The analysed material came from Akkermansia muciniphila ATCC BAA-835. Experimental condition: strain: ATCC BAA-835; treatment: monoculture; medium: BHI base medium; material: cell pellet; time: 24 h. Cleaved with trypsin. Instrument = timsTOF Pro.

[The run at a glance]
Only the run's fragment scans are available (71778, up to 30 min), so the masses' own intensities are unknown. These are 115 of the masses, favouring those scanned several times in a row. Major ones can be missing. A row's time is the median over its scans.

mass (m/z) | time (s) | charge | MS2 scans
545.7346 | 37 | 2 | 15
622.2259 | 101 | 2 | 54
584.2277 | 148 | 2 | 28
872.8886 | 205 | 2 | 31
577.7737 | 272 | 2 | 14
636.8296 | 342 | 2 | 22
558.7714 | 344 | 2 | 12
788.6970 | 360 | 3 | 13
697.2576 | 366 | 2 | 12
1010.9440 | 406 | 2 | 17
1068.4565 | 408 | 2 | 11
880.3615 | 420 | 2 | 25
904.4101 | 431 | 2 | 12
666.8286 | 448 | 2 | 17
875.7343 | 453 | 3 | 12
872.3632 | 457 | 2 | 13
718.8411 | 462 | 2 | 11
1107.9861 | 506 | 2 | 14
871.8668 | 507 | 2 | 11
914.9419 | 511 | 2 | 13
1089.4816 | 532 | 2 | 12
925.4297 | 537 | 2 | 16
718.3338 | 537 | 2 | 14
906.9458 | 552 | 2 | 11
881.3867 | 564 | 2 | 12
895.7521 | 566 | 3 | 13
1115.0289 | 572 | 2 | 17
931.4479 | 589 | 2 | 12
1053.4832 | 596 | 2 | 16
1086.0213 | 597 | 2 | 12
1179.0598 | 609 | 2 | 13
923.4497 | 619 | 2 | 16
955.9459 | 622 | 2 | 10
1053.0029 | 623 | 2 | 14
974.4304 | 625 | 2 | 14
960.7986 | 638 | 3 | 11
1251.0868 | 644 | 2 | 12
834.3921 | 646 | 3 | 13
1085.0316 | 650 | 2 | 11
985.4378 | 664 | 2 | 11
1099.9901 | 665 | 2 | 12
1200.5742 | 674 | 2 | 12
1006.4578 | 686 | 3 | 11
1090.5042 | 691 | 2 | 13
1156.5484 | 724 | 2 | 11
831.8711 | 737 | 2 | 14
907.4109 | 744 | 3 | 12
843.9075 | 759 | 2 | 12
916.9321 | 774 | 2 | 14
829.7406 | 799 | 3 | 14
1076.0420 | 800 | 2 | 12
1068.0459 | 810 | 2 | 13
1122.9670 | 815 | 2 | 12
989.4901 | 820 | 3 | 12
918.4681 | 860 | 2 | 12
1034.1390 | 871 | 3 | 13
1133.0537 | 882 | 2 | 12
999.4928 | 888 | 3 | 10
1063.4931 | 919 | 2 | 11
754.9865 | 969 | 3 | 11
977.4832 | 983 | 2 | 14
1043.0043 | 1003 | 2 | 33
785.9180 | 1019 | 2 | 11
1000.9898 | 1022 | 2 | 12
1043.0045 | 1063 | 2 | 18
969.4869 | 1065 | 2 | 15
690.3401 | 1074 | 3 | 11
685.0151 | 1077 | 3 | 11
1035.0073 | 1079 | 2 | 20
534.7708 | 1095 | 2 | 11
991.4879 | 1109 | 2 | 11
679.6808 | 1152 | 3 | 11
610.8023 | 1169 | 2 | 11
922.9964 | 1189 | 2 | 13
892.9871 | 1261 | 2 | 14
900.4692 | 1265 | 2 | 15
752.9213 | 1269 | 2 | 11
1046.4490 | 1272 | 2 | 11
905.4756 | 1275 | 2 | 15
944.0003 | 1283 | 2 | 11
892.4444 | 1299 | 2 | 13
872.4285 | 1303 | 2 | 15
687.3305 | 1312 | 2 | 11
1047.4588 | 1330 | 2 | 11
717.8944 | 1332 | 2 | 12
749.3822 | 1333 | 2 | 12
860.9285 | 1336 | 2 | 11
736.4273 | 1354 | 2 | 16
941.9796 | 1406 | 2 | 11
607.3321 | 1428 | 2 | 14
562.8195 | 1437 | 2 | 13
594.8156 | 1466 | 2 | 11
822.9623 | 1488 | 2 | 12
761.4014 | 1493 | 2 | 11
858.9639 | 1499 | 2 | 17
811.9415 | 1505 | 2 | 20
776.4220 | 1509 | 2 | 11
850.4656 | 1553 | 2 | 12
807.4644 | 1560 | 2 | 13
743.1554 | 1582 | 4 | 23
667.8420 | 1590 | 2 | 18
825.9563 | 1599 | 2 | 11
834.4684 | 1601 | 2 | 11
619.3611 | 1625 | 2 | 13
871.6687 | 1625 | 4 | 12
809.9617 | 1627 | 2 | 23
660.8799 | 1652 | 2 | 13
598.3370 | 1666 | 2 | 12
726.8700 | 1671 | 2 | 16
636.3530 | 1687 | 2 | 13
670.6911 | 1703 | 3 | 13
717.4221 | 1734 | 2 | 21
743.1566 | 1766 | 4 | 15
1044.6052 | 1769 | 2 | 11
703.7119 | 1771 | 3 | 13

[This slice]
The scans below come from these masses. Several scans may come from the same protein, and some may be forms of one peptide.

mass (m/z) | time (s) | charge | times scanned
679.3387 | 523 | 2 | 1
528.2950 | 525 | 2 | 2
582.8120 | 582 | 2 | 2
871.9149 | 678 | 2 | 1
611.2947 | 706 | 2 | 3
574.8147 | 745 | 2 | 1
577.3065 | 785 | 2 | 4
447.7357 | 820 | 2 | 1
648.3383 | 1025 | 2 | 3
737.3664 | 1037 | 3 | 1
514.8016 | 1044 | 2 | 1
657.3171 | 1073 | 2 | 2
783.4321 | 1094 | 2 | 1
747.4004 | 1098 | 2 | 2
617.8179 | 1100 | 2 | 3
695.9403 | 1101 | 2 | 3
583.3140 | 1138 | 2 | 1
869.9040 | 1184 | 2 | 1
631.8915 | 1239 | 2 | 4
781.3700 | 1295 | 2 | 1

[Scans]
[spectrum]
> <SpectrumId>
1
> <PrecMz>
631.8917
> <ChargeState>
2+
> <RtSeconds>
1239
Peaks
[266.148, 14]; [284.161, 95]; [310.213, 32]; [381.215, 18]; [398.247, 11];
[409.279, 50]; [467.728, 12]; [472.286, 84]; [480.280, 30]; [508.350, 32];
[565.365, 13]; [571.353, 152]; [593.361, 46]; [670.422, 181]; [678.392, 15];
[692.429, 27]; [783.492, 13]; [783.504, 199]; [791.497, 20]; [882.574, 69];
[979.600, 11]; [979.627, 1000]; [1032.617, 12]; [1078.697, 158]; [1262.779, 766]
Possible sequences: {"SPVPVLVVPVTR": "confident, 99%"}
Protein: Universal stress protein (Amuc_0071, B2ULC7)
Peak labels: [(266.15, "b3-H2O"), (284.16, "b3"), (310.21, "internal-PVL"), (381.22, "b4"), (409.28, "internal-VPVL"), (472.29, "y4"), (480.28, "b5"), (508.35, "internal-PVLVV"), (565.37, "a6"), (571.35, "y5"), (593.36, "b6"), (670.42, "y6"), (692.43, "b7"), (783.50, "y7"), (791.50, "b8"), (882.57, "y8"), (979.63, "y9"), (1078.70, "y10"), (1262.78, "p")]

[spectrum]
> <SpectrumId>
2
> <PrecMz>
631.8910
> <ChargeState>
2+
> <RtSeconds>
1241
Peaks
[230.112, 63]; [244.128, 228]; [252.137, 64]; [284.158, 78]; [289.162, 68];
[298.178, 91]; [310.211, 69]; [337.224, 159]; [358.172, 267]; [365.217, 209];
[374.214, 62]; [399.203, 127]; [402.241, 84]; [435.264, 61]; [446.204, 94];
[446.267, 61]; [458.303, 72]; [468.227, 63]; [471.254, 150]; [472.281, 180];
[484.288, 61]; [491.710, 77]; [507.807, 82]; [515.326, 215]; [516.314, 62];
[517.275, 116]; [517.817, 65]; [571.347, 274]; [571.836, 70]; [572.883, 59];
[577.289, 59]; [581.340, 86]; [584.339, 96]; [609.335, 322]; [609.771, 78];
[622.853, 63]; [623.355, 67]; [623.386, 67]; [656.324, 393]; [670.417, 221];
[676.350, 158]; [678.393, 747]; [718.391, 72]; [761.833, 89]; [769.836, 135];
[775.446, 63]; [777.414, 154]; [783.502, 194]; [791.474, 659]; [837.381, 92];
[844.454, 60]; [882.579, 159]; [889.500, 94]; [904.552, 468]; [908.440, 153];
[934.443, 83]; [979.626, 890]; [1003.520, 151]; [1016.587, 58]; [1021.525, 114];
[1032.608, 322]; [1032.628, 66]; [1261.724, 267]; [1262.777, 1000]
The same precursor as scan 1 and at about the same time. The peaks in common include that scan's b3, y4, y5, y6, y7, y8 and y9.
Possible sequences: {"SPVPVLVVPVTR": "confident, 99%"}
Protein: Universal stress protein (Amuc_0071, B2ULC7)
Peak labels: [(284.16, "b3"), (472.28, "y4"), (571.35, "y5"), (623.39, "p-NH3^2+"), (670.42, "y6"), (783.50, "y7"), (882.58, "y8"), (979.63, "y9"), (1262.78, "p")]
Probable second peptide in the scan: TQQLLYLLNR/2 at m/z 631.36, with b2 230.11, y3 402.24, b4 471.25, y4 515.33, b5 584.34, y6 791.47, y7 904.55, y8 1032.61

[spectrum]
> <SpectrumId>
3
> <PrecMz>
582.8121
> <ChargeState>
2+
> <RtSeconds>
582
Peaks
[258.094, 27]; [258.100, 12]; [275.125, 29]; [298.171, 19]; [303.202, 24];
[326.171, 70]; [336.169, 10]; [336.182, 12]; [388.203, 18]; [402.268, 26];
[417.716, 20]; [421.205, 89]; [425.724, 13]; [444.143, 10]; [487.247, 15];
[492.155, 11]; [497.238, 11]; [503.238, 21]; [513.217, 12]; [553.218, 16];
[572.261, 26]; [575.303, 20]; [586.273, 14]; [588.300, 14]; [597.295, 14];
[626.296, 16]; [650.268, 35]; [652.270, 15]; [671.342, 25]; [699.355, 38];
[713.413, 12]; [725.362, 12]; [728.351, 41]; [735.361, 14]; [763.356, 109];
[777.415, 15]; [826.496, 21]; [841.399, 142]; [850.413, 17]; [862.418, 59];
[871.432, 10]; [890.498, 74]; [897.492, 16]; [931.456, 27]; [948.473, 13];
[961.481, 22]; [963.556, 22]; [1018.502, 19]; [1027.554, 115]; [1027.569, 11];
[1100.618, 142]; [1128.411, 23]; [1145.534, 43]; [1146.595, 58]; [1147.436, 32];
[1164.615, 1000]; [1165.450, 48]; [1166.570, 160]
Possible sequences: {"HHIDM(+15.99)IVVGK": "confident, 99%"}
Protein: Universal stress protein (Amuc_0071, B2ULC7)
Peak labels: [(275.13, "b2"), (303.20, "y3"), (388.20, "b3"), (402.27, "y4"), (503.24, "b4"), (586.27, "b5-CH4SO"), (650.27, "b5"), (699.36, "b6-CH4SO"), (713.41, "y7-CH4SO"), (735.36, "a6"), (763.36, "b6"), (777.42, "y7"), (826.50, "y8-CH4SO"), (862.42, "b7"), (890.50, "y8"), (897.49, "b8-CH4SO"), (961.48, "b8"), (963.56, "y9-CH4SO"), (1018.50, "b9"), (1027.55, "y9"), (1164.62, "p")]

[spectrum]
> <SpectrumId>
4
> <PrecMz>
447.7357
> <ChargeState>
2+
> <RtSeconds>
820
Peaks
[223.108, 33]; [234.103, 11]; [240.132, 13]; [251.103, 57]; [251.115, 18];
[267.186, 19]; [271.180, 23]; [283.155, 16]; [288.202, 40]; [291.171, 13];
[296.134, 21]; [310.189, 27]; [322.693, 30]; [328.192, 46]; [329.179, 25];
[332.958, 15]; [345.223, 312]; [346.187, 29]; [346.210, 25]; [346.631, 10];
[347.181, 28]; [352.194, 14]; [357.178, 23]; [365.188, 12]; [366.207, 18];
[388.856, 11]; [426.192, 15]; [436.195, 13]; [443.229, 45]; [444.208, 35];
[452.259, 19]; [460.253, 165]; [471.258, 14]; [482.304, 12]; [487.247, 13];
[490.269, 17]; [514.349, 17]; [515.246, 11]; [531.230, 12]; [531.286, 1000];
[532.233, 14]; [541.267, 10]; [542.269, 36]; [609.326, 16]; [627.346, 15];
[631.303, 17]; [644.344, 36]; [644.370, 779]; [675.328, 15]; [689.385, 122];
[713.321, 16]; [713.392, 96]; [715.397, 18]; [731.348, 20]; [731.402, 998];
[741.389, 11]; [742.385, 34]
Possible sequences: {"YSIADGIR": "confident, 99%"}
Protein: Type I restriction enzyme endonuclease subunit (Amuc_1913, B2UNL0)
Peak labels: [(223.11, "a2"), (251.10, "b2"), (288.20, "y2"), (322.69, "y6^2+"), (345.22, "y3"), (357.18, "internal-IADG"), (366.21, "y7^2+"), (460.25, "y4"), (531.29, "y5"), (532.23, "b5-H2O"), (627.35, "y6-NH3"), (644.37, "y6"), (713.39, "y7-H2O"), (731.40, "y7")]

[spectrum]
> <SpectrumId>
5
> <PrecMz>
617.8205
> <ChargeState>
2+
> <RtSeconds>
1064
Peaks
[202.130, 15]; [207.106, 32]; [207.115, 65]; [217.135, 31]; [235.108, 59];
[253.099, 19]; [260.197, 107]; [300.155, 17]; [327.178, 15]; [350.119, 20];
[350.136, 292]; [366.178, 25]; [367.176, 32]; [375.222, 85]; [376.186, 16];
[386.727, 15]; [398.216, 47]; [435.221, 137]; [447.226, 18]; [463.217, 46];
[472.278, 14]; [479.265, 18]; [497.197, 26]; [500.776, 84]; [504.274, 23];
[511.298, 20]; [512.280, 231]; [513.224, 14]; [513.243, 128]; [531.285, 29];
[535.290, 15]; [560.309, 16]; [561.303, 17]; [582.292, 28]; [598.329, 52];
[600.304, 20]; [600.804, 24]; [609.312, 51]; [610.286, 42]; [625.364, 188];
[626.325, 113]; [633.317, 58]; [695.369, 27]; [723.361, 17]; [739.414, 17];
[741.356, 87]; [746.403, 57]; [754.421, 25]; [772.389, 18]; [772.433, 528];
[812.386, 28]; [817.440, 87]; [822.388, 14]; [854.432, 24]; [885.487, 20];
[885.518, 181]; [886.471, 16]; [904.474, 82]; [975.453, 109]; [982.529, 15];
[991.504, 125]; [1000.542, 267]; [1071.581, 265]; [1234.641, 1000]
Possible sequences: {"YADIFLHDIK": "fairly confident, 90%"}
Protein: Type I restriction enzyme endonuclease subunit (Amuc_1913, B2UNL0)
Peak labels: [(207.12, "a2"), (235.11, "b2"), (260.20, "y2"), (300.16, "internal-ADI"), (350.14, "b3"), (366.18, "internal-LHD"), (375.22, "y3"), (376.19, "internal-DIF"), (398.22, "internal-FLH"), (435.22, "a4"), (447.23, "internal-ADIF"), (463.22, "b4"), (500.78, "y8^2+"), (511.30, "internal-IFLH"), (512.28, "y4"), (513.24, "internal-FLHD"), (582.29, "a5"), (609.31, "p-NH3^2+"), (610.29, "b5"), (625.36, "y5"), (754.42, "y6-H2O"), (772.43, "y6"), (885.52, "y7"), (975.45, "b8"), (982.53, "y8-H2O"), (1000.54, "y8"), (1071.58, "y9"), (1234.64, "p")]

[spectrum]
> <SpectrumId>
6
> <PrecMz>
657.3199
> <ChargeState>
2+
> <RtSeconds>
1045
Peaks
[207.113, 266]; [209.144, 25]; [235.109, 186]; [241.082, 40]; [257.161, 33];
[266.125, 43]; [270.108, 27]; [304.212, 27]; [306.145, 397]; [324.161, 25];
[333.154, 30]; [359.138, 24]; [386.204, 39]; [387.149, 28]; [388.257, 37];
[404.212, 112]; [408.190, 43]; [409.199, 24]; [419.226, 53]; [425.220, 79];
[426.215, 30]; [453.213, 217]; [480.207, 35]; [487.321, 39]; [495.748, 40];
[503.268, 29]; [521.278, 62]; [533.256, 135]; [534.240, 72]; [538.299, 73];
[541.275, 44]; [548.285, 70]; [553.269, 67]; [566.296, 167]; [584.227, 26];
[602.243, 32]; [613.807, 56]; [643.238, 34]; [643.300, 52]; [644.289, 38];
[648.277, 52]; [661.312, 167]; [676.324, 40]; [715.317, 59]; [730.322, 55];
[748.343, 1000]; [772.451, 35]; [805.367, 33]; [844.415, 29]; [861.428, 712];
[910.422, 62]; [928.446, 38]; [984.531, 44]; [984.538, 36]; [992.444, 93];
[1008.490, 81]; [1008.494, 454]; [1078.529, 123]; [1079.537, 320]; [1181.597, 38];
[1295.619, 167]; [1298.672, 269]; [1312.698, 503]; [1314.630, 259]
Possible sequences: {"SFAFLSQEEQK": "confident, 99%"}
Protein: Type I restriction enzyme endonuclease subunit (Amuc_1913, B2UNL0)
Peak labels: [(207.11, "a2"), (235.11, "b2"), (257.16, "y2-H2O"), (306.15, "b3"), (386.20, "y3-H2O"), (387.15, "internal-QEE"), (404.21, "y3"), (419.23, "internal-AFLS"), (425.22, "a4"), (453.21, "b4"), (495.75, "y8-H2O^2+"), (533.26, "y4"), (538.30, "a5"), (548.29, "b5-H2O"), (566.30, "b5"), (613.81, "y10^2+"), (643.30, "y5-H2O"), (644.29, "y5-NH3"), (661.31, "y5"), (748.34, "y6"), (844.42, "y7-NH3"), (861.43, "y7"), (910.42, "b8"), (1008.49, "y8"), (1079.54, "y9")]

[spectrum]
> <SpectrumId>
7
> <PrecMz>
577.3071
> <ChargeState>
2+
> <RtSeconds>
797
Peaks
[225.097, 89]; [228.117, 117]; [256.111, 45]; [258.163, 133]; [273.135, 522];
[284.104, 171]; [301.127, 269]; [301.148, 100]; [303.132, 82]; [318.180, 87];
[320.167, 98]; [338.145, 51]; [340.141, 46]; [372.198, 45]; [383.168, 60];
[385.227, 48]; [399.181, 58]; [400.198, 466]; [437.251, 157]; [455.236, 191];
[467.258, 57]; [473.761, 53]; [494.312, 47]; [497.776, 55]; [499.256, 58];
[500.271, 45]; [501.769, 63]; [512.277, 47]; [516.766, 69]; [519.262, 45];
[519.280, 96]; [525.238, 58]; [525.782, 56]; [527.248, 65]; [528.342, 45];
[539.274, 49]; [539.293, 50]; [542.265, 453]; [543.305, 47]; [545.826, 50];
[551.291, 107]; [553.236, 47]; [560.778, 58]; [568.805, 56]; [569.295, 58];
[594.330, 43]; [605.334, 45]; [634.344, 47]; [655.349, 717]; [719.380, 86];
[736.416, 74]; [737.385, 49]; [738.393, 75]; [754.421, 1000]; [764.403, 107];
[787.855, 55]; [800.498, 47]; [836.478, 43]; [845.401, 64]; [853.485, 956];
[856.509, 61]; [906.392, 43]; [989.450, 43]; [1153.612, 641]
Possible sequences: {"NWVVLSHNGK": "confident, 99%"}
Protein: Type I restriction enzyme endonuclease subunit (Amuc_1913, B2UNL0)
Peak labels: [(225.10, "internal-SH"), (273.14, "a2"), (284.10, "b2-NH3"), (301.13, "b2"), (301.15, "y3-NH3"), (318.18, "y3"), (372.20, "a3"), (383.17, "b3-NH3"), (400.20, "b3"), (437.25, "internal-VLSH"), (455.24, "y4"), (525.24, "y5-NH3"), (542.27, "y5"), (568.81, "p-NH3^2+"), (594.33, "b5-H2O"), (655.35, "y6"), (736.42, "y7-H2O"), (737.39, "y7-NH3"), (754.42, "y7"), (853.49, "y8"), (1153.61, "p")]

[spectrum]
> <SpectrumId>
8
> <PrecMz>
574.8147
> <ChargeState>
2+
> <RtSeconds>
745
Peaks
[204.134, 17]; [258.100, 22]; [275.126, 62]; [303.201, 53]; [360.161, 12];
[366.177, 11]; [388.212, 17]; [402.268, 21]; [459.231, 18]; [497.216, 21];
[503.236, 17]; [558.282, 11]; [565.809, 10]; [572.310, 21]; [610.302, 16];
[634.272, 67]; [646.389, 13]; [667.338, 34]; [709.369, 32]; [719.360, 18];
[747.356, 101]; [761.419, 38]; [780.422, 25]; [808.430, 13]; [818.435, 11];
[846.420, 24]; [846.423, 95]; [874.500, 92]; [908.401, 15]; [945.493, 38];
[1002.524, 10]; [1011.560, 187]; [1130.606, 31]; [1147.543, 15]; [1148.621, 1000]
Compared with scan 3, this peptide measures about 15.99 Da lighter. Recurring here: scan 3's b2, b3, b4, y3 and y4. Moved by the same mass: that scan's b5 to 634.27, b6 to 747.36, b7 to 846.42, b8 to 945.49, b9 to 1002.52.
Possible sequences: {"HHIDMIVVGK": "confident, 99%"}
Protein: Universal stress protein (Amuc_0071, B2ULC7)
Peak labels: [(204.13, "y2"), (275.13, "b2"), (303.20, "y3"), (366.18, "internal-HID"), (388.21, "b3"), (402.27, "y4"), (497.22, "internal-HIDM"), (503.24, "b4"), (565.81, "p-H2O^2+"), (634.27, "b5"), (646.39, "y6"), (719.36, "a6"), (747.36, "b6"), (761.42, "y7"), (818.44, "a7"), (846.42, "b7"), (874.50, "y8"), (945.49, "b8"), (1002.52, "b9"), (1011.56, "y9"), (1148.62, "p")]

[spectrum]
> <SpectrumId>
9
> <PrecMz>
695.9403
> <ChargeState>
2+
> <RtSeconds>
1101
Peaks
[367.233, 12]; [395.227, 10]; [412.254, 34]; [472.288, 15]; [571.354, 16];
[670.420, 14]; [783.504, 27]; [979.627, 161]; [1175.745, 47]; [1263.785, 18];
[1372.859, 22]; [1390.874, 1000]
Against scan 1, the neutral mass is about 128.10 Da heavier. Recurring here: that scan's y4, y5, y6, y7 and y9. Shifted by that mass: that scan's b3 to 412.25 (b4 here).
Possible sequences: {"KSPVPVLVVPVTR": "confident, 99%"}
Protein: Universal stress protein (Amuc_0071, B2ULC7)
Peak labels: [(395.23, "b4-NH3"), (412.25, "b4"), (472.29, "y4"), (571.35, "y5"), (670.42, "y6"), (783.50, "y7"), (979.63, "y9"), (1175.75, "y11"), (1390.87, "p")]

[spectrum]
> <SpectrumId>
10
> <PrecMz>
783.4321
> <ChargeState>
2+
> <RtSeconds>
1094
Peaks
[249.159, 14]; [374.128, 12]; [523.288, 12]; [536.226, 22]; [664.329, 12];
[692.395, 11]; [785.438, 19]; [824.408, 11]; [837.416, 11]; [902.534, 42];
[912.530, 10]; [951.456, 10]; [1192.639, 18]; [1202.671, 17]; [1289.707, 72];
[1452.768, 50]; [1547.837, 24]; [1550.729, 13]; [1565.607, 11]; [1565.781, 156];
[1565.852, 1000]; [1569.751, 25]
Possible sequences: {"LYSGDKPLGLFVEK": "fairly confident, 90%"}
Protein: Type I restriction enzyme endonuclease subunit (Amuc_1913, B2UNL0)
Peak labels: [(249.16, "a2"), (536.23, "b5"), (664.33, "b6"), (692.40, "y6"), (902.53, "y8"), (1202.67, "y11"), (1289.71, "y12"), (1452.77, "y13"), (1565.85, "p")]

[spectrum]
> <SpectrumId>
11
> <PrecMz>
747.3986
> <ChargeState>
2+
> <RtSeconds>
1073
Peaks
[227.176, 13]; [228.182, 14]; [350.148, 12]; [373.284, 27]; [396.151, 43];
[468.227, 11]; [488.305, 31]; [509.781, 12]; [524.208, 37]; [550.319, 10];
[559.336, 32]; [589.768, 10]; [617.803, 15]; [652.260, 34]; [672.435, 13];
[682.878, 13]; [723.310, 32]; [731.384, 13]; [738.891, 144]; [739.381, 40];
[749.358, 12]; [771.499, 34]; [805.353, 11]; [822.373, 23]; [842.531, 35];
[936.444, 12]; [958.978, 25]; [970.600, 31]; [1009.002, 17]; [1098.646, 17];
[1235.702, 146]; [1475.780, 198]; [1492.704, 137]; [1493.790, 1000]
Possible sequences: {"EEHQQAVIADILK": "confident, 99%"}
Protein: Type I restriction enzyme endonuclease subunit (Amuc_1913, B2UNL0)
Peak labels: [(373.28, "y3"), (396.15, "b3"), (468.23, "b8^2+"), (488.31, "y4"), (524.21, "b4"), (559.34, "y5"), (617.80, "b11^2+"), (652.26, "b5"), (672.44, "y6"), (682.88, "y12^2+"), (723.31, "b6"), (738.89, "p-NH3^2+"), (771.50, "y7"), (805.35, "b7-NH3"), (822.37, "b7"), (842.53, "y8"), (970.60, "y9"), (1098.65, "y10"), (1235.70, "y11"), (1493.79, "p")]

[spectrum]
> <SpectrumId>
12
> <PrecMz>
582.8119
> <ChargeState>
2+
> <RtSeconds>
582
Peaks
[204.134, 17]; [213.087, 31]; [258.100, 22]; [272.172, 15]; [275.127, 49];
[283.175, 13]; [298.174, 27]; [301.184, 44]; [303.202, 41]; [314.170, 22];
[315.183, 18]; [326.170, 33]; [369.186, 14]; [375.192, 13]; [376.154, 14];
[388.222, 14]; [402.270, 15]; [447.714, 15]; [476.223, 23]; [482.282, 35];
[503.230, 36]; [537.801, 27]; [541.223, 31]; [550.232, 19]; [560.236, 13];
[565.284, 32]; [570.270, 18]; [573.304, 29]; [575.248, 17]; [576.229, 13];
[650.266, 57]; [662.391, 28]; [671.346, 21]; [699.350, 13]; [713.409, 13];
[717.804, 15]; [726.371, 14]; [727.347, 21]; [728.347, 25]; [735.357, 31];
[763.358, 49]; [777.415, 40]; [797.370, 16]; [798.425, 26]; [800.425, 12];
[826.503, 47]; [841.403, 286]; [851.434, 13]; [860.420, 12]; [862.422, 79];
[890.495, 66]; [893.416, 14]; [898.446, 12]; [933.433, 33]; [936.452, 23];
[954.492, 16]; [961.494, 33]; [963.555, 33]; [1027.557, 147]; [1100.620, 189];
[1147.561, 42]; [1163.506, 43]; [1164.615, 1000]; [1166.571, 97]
Same precursor as scan 3 and at about the same time. Recurring here: scan 3's b6, b7, b8, y3, y4, y7, y8 and y9.
Possible sequences: {"HHIDM(+15.99)IVVGK": "confident, 99%"}
Protein: Universal stress protein (Amuc_0071, B2ULC7)
Peak labels: [(204.13, "y2"), (275.13, "b2"), (303.20, "y3"), (376.15, "internal-IDM(+15.99)"), (402.27, "y4"), (503.23, "b4"), (650.27, "b5"), (662.39, "y6"), (735.36, "a6"), (763.36, "b6"), (777.42, "y7"), (798.43, "b7-CH4SO"), (826.50, "y8-CH4SO"), (862.42, "b7"), (890.50, "y8"), (961.49, "b8"), (963.56, "y9-CH4SO"), (1027.56, "y9"), (1164.62, "p")]

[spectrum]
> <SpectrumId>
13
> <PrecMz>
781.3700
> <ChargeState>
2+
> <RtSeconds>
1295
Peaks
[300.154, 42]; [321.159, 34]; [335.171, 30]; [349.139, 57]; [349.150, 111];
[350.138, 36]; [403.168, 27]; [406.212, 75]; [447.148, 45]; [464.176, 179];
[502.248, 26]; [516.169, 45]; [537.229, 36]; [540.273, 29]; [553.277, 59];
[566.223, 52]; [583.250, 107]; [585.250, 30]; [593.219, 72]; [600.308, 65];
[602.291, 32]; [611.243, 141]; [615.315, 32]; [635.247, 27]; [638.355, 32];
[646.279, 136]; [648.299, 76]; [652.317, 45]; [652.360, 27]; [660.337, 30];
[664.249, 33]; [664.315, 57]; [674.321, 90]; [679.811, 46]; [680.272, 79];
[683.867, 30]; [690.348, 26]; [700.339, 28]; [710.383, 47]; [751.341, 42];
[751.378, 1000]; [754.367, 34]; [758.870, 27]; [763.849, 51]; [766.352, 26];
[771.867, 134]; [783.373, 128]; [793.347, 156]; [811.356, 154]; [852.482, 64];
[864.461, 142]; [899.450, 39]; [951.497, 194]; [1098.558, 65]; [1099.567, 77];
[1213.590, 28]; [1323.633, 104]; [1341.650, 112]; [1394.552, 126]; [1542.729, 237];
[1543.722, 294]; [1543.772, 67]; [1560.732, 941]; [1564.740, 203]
Possible sequences: {"YGQDFSIPTFAGMK": "confident, 99%"}
Protein: Type I restriction enzyme endonuclease subunit (Amuc_1913, B2UNL0)
Peak labels: [(321.16, "a3"), (335.17, "y3"), (349.15, "b3"), (406.21, "y4"), (447.15, "b4-NH3"), (464.18, "b4"), (553.28, "y5"), (583.25, "a5"), (611.24, "b5"), (680.27, "b6-H2O"), (751.38, "y7"), (793.35, "b7-H2O"), (811.36, "b7"), (864.46, "y8"), (951.50, "y9"), (1098.56, "y10"), (1099.57, "y10 13C"), (1213.59, "y11"), (1323.63, "y12-H2O"), (1341.65, "y12")]

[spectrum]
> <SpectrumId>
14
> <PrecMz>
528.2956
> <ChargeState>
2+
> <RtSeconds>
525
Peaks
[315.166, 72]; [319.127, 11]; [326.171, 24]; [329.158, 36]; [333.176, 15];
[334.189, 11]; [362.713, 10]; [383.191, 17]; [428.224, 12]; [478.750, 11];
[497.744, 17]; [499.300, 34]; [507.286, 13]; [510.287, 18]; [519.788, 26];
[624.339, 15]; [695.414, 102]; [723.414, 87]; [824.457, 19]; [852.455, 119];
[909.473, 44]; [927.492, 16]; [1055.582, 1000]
Possible sequences: {"RGDVVPVEGK": "confident, 99%"}
Protein: Type I restriction enzyme endonuclease subunit (Amuc_1913, B2UNL0)
Peak labels: [(315.17, "y3-H2O"), (326.17, "internal-PVE"), (329.16, "b3"), (333.18, "y3"), (383.19, "internal-PVEG"), (428.22, "b4"), (624.34, "b6"), (695.41, "a7"), (723.41, "b7"), (824.46, "y8-H2O"), (852.46, "b8"), (909.47, "b9"), (1055.58, "p")]

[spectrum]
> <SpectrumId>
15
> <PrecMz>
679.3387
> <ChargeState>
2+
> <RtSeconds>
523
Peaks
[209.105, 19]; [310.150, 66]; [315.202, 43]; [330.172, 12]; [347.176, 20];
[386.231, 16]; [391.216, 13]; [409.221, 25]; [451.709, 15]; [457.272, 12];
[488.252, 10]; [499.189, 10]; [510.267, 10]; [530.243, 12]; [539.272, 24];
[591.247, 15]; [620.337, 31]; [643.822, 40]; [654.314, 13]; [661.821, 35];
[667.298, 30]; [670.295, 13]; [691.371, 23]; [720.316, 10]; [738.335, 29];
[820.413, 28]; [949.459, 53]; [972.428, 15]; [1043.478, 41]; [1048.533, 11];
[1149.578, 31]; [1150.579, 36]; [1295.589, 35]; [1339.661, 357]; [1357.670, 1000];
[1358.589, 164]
Possible sequences: {"AHTVEEAYAAPAK": "confident, 99%"}
Protein: Type I restriction enzyme endonuclease subunit (Amuc_1913, B2UNL0)
Peak labels: [(209.11, "b2"), (310.15, "b3"), (315.20, "y3"), (391.22, "b4-H2O"), (409.22, "b4"), (457.27, "y5"), (620.34, "y6"), (643.82, "y12^2+"), (667.30, "b6"), (691.37, "y7"), (738.34, "b7"), (820.41, "y8"), (949.46, "y9"), (972.43, "b9"), (1043.48, "b10"), (1048.53, "y10"), (1149.58, "y11"), (1150.58, "y11 13C"), (1357.67, "p")]

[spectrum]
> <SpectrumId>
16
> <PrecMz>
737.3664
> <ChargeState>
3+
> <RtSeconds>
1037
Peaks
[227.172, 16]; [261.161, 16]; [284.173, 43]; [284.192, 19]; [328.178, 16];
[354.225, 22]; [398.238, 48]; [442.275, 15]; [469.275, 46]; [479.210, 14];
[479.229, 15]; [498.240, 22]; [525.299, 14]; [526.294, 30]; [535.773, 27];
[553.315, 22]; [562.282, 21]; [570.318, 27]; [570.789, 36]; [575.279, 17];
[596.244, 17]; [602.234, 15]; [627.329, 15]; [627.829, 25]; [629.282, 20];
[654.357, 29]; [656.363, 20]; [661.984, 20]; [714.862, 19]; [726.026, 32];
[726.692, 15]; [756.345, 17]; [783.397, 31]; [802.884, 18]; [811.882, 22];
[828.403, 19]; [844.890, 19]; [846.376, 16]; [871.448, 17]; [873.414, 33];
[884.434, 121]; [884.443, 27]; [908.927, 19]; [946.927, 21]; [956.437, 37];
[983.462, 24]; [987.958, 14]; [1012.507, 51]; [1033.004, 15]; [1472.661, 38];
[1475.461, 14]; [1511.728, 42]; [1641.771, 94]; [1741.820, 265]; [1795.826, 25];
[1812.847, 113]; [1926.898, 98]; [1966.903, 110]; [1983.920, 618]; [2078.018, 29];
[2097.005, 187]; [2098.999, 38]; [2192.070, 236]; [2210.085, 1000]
Possible sequences: {"LLGNATEEELQQTEQELHK": "confident, 99%"}
Protein: Type I restriction enzyme endonuclease subunit (Amuc_1913, B2UNL0)
Peak labels: [(227.17, "b2"), (284.17, "y2"), (284.19, "b3"), (398.24, "b4"), (469.28, "b5"), (498.24, "y8-NH3^2+"), (526.29, "y4"), (562.28, "y9-NH3^2+"), (570.32, "b6"), (570.79, "y9^2+"), (627.33, "y10^2+"), (654.36, "y5"), (783.40, "y6"), (811.88, "y13-H2O^2+"), (828.40, "b8"), (884.44, "y7"), (983.46, "y17-H2O^2+"), (1012.51, "y8"), (1511.73, "y12"), (1741.82, "y14"), (1795.83, "b16-H2O"), (1812.85, "y15"), (1926.90, "b17"), (1966.90, "y17-NH3"), (1983.92, "y17"), (2097.01, "y18"), (2210.09, "p")]

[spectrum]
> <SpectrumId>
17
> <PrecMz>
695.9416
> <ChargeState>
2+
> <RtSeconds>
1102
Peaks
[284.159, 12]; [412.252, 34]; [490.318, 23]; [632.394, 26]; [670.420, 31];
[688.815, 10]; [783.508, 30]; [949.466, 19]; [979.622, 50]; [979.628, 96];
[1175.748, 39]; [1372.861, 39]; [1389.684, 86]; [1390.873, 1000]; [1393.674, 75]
The same precursor as scan 9 and at about the same time. The peaks in common include that scan's b4, y6, y7, y9 and y11.
Possible sequences: {"KSPVPVLVVPVTR": "fairly confident, 90%"}
Protein: Universal stress protein (Amuc_0071, B2ULC7)
Peak labels: [(412.25, "b4"), (490.32, "y9^2+"), (670.42, "y6"), (783.51, "y7"), (979.63, "y9"), (1175.75, "y11"), (1390.87, "p")]

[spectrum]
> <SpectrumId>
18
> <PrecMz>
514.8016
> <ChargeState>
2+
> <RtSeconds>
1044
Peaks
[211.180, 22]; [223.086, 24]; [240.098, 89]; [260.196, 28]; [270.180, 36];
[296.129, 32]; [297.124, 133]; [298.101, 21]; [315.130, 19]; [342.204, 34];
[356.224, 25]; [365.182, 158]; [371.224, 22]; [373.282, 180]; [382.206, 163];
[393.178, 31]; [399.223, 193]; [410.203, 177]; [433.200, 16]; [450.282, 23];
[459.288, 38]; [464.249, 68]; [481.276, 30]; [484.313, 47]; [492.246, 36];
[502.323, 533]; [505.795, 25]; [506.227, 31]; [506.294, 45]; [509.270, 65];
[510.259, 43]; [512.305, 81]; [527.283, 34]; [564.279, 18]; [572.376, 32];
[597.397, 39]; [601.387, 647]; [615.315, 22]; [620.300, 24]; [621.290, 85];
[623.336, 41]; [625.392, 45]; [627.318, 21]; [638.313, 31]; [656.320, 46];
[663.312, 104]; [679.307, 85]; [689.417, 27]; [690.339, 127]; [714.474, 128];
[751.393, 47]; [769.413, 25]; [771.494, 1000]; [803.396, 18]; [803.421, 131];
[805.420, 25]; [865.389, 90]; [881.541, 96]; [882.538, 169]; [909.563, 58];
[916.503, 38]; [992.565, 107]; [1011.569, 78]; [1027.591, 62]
Possible sequences: {"EQGLVEIIK": "confident, 99%"}
Protein: Type I restriction enzyme endonuclease subunit (Amuc_1913, B2UNL0)
Peak labels: [(240.10, "b2-H2O"), (260.20, "y2"), (270.18, "internal-GLV"), (297.12, "b3-H2O"), (298.10, "b3-NH3"), (315.13, "b3"), (342.20, "internal-LVE"), (373.28, "y3"), (399.22, "internal-GLVE"), (410.20, "b4-H2O"), (450.28, "y8^2+"), (484.31, "y4-H2O"), (502.32, "y4"), (505.80, "p-H2O^2+"), (506.29, "p-NH3^2+"), (509.27, "b5-H2O"), (510.26, "b5-NH3"), (527.28, "b5"), (601.39, "y5"), (638.31, "b6-H2O"), (656.32, "b6"), (714.47, "y6"), (751.39, "b7-H2O"), (769.41, "b7"), (771.49, "y7"), (881.54, "y8-H2O"), (882.54, "y8-NH3")]

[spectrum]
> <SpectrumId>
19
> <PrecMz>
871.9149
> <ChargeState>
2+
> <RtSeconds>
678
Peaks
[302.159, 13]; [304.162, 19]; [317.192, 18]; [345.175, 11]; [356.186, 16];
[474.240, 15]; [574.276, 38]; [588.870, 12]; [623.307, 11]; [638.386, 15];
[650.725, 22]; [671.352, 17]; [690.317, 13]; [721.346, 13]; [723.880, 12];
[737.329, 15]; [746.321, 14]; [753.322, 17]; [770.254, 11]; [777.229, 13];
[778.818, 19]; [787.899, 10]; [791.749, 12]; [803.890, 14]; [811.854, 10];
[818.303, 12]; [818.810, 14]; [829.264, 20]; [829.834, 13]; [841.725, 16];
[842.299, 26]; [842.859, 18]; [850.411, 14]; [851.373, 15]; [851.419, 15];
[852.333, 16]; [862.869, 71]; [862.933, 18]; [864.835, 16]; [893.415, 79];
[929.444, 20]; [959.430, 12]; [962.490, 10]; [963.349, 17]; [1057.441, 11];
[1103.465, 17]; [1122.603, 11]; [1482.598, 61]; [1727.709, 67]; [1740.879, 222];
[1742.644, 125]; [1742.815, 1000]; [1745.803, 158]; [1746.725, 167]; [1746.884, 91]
Possible sequences: {"HGIEHYLPNSQYER": "leaning, 65%"}
Protein: Type I restriction enzyme endonuclease subunit (Amuc_1913, B2UNL0), if the peptide is right
Peak labels: [(304.16, "y2"), (474.24, "b8^2+"), (574.28, "b5"), (737.33, "b6"), (850.41, "b7"), (893.42, "y7"), (1742.82, "p")]

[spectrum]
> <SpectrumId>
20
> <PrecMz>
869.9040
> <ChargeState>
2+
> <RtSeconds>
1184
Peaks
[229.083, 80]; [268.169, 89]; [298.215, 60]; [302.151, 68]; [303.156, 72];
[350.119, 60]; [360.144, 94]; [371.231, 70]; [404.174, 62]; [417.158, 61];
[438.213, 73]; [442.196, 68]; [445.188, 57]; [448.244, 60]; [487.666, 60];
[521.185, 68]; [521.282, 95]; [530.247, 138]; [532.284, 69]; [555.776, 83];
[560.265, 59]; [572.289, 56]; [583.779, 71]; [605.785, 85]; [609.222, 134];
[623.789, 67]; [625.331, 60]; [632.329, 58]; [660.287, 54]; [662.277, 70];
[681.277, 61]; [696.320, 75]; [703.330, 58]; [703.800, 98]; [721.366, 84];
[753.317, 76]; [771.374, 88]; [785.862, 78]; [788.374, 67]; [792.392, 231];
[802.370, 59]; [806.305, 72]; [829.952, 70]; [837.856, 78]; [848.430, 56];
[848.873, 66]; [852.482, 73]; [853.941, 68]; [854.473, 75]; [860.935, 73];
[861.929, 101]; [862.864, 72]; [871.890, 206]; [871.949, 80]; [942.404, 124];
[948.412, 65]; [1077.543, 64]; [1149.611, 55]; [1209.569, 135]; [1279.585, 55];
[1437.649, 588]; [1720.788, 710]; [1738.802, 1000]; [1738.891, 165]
Possible sequences: {"MGLPMPAVYEDETGTK": "tentative, 50%"}
Protein: Type I restriction enzyme endonuclease subunit (Amuc_1913, B2UNL0), if the peptide is right
Peak labels: [(302.15, "b3"), (530.25, "b5"), (942.40, "y8"), (1209.57, "y11"), (1437.65, "y13"), (1738.80, "p")]

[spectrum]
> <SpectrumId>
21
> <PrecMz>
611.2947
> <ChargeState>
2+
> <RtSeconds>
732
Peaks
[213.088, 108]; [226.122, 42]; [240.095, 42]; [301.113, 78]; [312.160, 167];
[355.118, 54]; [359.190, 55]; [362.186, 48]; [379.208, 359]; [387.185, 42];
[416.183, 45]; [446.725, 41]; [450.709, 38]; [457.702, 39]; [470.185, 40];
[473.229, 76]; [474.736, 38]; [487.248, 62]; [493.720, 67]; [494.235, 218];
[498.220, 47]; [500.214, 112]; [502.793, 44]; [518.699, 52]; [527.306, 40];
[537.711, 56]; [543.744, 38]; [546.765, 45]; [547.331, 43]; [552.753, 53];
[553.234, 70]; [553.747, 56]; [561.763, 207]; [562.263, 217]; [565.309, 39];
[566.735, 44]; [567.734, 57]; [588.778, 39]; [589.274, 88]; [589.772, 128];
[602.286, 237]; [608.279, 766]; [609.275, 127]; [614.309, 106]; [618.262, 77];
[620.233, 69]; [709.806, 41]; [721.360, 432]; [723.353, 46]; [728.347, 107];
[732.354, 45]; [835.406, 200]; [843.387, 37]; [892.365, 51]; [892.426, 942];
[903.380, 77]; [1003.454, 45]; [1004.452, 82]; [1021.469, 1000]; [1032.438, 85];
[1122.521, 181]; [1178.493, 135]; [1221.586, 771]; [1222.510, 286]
Possible sequences: {"VTEGNINDFGR": "confident, 99%"}
Protein: Type I restriction enzyme endonuclease subunit (Amuc_1913, B2UNL0)
Peak labels: [(301.11, "internal-EGN"), (312.16, "b3-H2O"), (359.19, "a4"), (362.19, "y3-NH3"), (379.21, "y3"), (387.19, "b4"), (446.73, "y8^2+"), (494.24, "y4"), (552.75, "y10-H2O^2+"), (561.76, "y10^2+"), (562.26, "y10^2+ 13C"), (602.29, "p-H2O^2+"), (608.28, "y5"), (614.31, "b6"), (721.36, "y6"), (728.35, "b7"), (835.41, "y7"), (843.39, "b8"), (892.43, "y8"), (1003.45, "y9-H2O"), (1004.45, "y9-NH3"), (1021.47, "y9"), (1122.52, "y10"), (1221.59, "p")]

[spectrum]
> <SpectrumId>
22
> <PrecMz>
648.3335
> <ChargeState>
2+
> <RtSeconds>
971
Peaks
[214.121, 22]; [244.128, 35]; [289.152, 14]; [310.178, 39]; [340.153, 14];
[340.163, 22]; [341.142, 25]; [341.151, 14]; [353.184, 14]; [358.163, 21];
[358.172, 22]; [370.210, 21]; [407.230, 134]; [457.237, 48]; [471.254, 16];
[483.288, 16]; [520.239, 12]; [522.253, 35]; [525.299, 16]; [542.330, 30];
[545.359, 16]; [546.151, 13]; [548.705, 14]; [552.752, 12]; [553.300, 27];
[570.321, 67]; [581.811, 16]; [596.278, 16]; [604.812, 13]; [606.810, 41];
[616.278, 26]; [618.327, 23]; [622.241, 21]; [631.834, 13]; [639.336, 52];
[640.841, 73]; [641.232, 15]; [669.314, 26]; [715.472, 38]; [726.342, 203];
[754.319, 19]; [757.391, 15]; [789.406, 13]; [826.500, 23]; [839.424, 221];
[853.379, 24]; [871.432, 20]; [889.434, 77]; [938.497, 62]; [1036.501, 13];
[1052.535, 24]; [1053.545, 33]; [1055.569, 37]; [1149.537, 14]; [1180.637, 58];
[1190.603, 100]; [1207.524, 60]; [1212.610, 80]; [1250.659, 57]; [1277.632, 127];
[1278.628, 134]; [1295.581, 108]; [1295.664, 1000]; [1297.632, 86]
Possible sequences: {"DKNVLGFDPYK": "confident, 99%"}
Protein: Type I restriction enzyme endonuclease subunit (Amuc_1913, B2UNL0)
Peak labels: [(244.13, "b2"), (310.18, "y2"), (340.16, "b3-H2O"), (341.14, "b3-NH3"), (358.17, "b3"), (407.23, "y3"), (457.24, "b4"), (522.25, "y4"), (542.33, "a5"), (553.30, "b5-NH3"), (570.32, "b5"), (581.81, "y10-H2O^2+"), (639.34, "p-H2O^2+"), (669.31, "y5"), (726.34, "y6"), (757.39, "b7-NH3"), (839.42, "y7"), (871.43, "b8-H2O"), (889.43, "b8"), (938.50, "y8"), (1052.54, "y9"), (1149.54, "b10"), (1180.64, "y10"), (1295.66, "p")]

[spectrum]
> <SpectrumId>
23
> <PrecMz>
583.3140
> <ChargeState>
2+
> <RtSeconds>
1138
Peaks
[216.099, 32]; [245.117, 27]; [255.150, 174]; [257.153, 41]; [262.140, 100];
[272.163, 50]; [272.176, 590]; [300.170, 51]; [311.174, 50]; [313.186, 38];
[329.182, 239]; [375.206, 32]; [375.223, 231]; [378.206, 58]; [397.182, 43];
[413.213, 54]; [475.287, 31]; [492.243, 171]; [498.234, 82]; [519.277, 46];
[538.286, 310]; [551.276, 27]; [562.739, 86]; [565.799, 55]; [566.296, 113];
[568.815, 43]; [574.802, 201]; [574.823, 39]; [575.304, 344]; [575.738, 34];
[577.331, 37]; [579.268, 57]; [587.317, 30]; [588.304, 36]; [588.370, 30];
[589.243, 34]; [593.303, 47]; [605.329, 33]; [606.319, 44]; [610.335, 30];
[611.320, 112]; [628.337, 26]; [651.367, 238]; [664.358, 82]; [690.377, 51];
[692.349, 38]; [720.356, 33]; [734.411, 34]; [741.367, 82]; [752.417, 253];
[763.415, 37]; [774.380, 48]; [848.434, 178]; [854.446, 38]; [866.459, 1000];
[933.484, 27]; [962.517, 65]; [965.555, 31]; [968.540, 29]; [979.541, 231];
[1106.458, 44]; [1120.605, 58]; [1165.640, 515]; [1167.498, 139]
Possible sequences: {"WINTLYLDK": "confident, 99%"}
Protein: Type I restriction enzyme endonuclease subunit (Amuc_1913, B2UNL0)
Peak labels: [(216.10, "internal-NT"), (262.14, "y2"), (272.18, "a2"), (300.17, "b2"), (329.18, "internal-INT"), (375.22, "y3"), (397.18, "b3-NH3"), (492.24, "internal-NTLY"), (498.23, "b4-NH3"), (538.29, "y4"), (574.80, "p-NH3^2+"), (610.34, "b5-H2O"), (611.32, "b5-NH3"), (651.37, "y5"), (734.41, "y6-H2O"), (752.42, "y6"), (774.38, "b6-NH3"), (866.46, "y7"), (962.52, "y8-NH3"), (979.54, "y8")]

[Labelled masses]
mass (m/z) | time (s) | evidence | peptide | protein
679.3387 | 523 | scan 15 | AHTVEEAYAAPAK | Type I restriction enzyme endonuclease subunit (B2UNL0)
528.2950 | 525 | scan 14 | RGDVVPVEGK | Type I restriction enzyme endonuclease subunit (B2UNL0)
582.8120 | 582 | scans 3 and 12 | HHIDM(+15.99)IVVGK | Universal stress protein (B2ULC7)
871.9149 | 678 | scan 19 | HGIEHYLPNSQYER (uncertain) | Type I restriction enzyme endonuclease subunit (B2UNL0), if the peptide is right
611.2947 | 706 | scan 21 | VTEGNINDFGR | Type I restriction enzyme endonuclease subunit (B2UNL0)
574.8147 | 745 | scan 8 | HHIDMIVVGK | Universal stress protein (B2ULC7)
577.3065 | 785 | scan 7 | NWVVLSHNGK | Type I restriction enzyme endonuclease subunit (B2UNL0)
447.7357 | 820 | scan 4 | YSIADGIR | Type I restriction enzyme endonuclease subunit (B2UNL0)
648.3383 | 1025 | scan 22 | DKNVLGFDPYK | Type I restriction enzyme endonuclease subunit (B2UNL0)
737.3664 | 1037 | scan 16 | LLGNATEEELQQTEQELHK | Type I restriction enzyme endonuclease subunit (B2UNL0)
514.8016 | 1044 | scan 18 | EQGLVEIIK | Type I restriction enzyme endonuclease subunit (B2UNL0)
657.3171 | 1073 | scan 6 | SFAFLSQEEQK | Type I restriction enzyme endonuclease subunit (B2UNL0)
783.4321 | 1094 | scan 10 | LYSGDKPLGLFVEK | Type I restriction enzyme endonuclease subunit (B2UNL0)
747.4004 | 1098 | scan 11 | EEHQQAVIADILK | Type I restriction enzyme endonuclease subunit (B2UNL0)
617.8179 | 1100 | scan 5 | YADIFLHDIK | Type I restriction enzyme endonuclease subunit (B2UNL0)
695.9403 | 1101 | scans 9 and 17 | KSPVPVLVVPVTR | Universal stress protein (B2ULC7)
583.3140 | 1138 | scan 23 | WINTLYLDK | Type I restriction enzyme endonuclease subunit (B2UNL0)
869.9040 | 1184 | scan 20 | MGLPMPAVYEDETGTK (uncertain) | Type I restriction enzyme endonuclease subunit (B2UNL0), if the peptide is right
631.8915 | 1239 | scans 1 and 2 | SPVPVLVVPVTR | Universal stress protein (B2ULC7)
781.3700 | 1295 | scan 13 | YGQDFSIPTFAGMK | Type I restriction enzyme endonuclease subunit (B2UNL0)

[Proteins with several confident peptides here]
- Scans 1, 2, 3, 8, 9, 12 and 17: 3 peptides of Universal stress protein (Amuc_0071, B2ULC7). These scans cover residues 111-120 and 141-153 of its 156 residues.
- Scans 4, 5, 6, 7, 10, 11, 13, 14, 15, 16, 18, 21, 22 and 23: 14 peptides of Type I restriction enzyme endonuclease subunit (Amuc_1913, B2UNL0). These scans cover residues 460-478, 498-510, 548-570, 617-625, 631-644, 685-693, 739-752, 890-939 and 979-989 of its 1039 residues. Scans 19 and 20 may belong here too.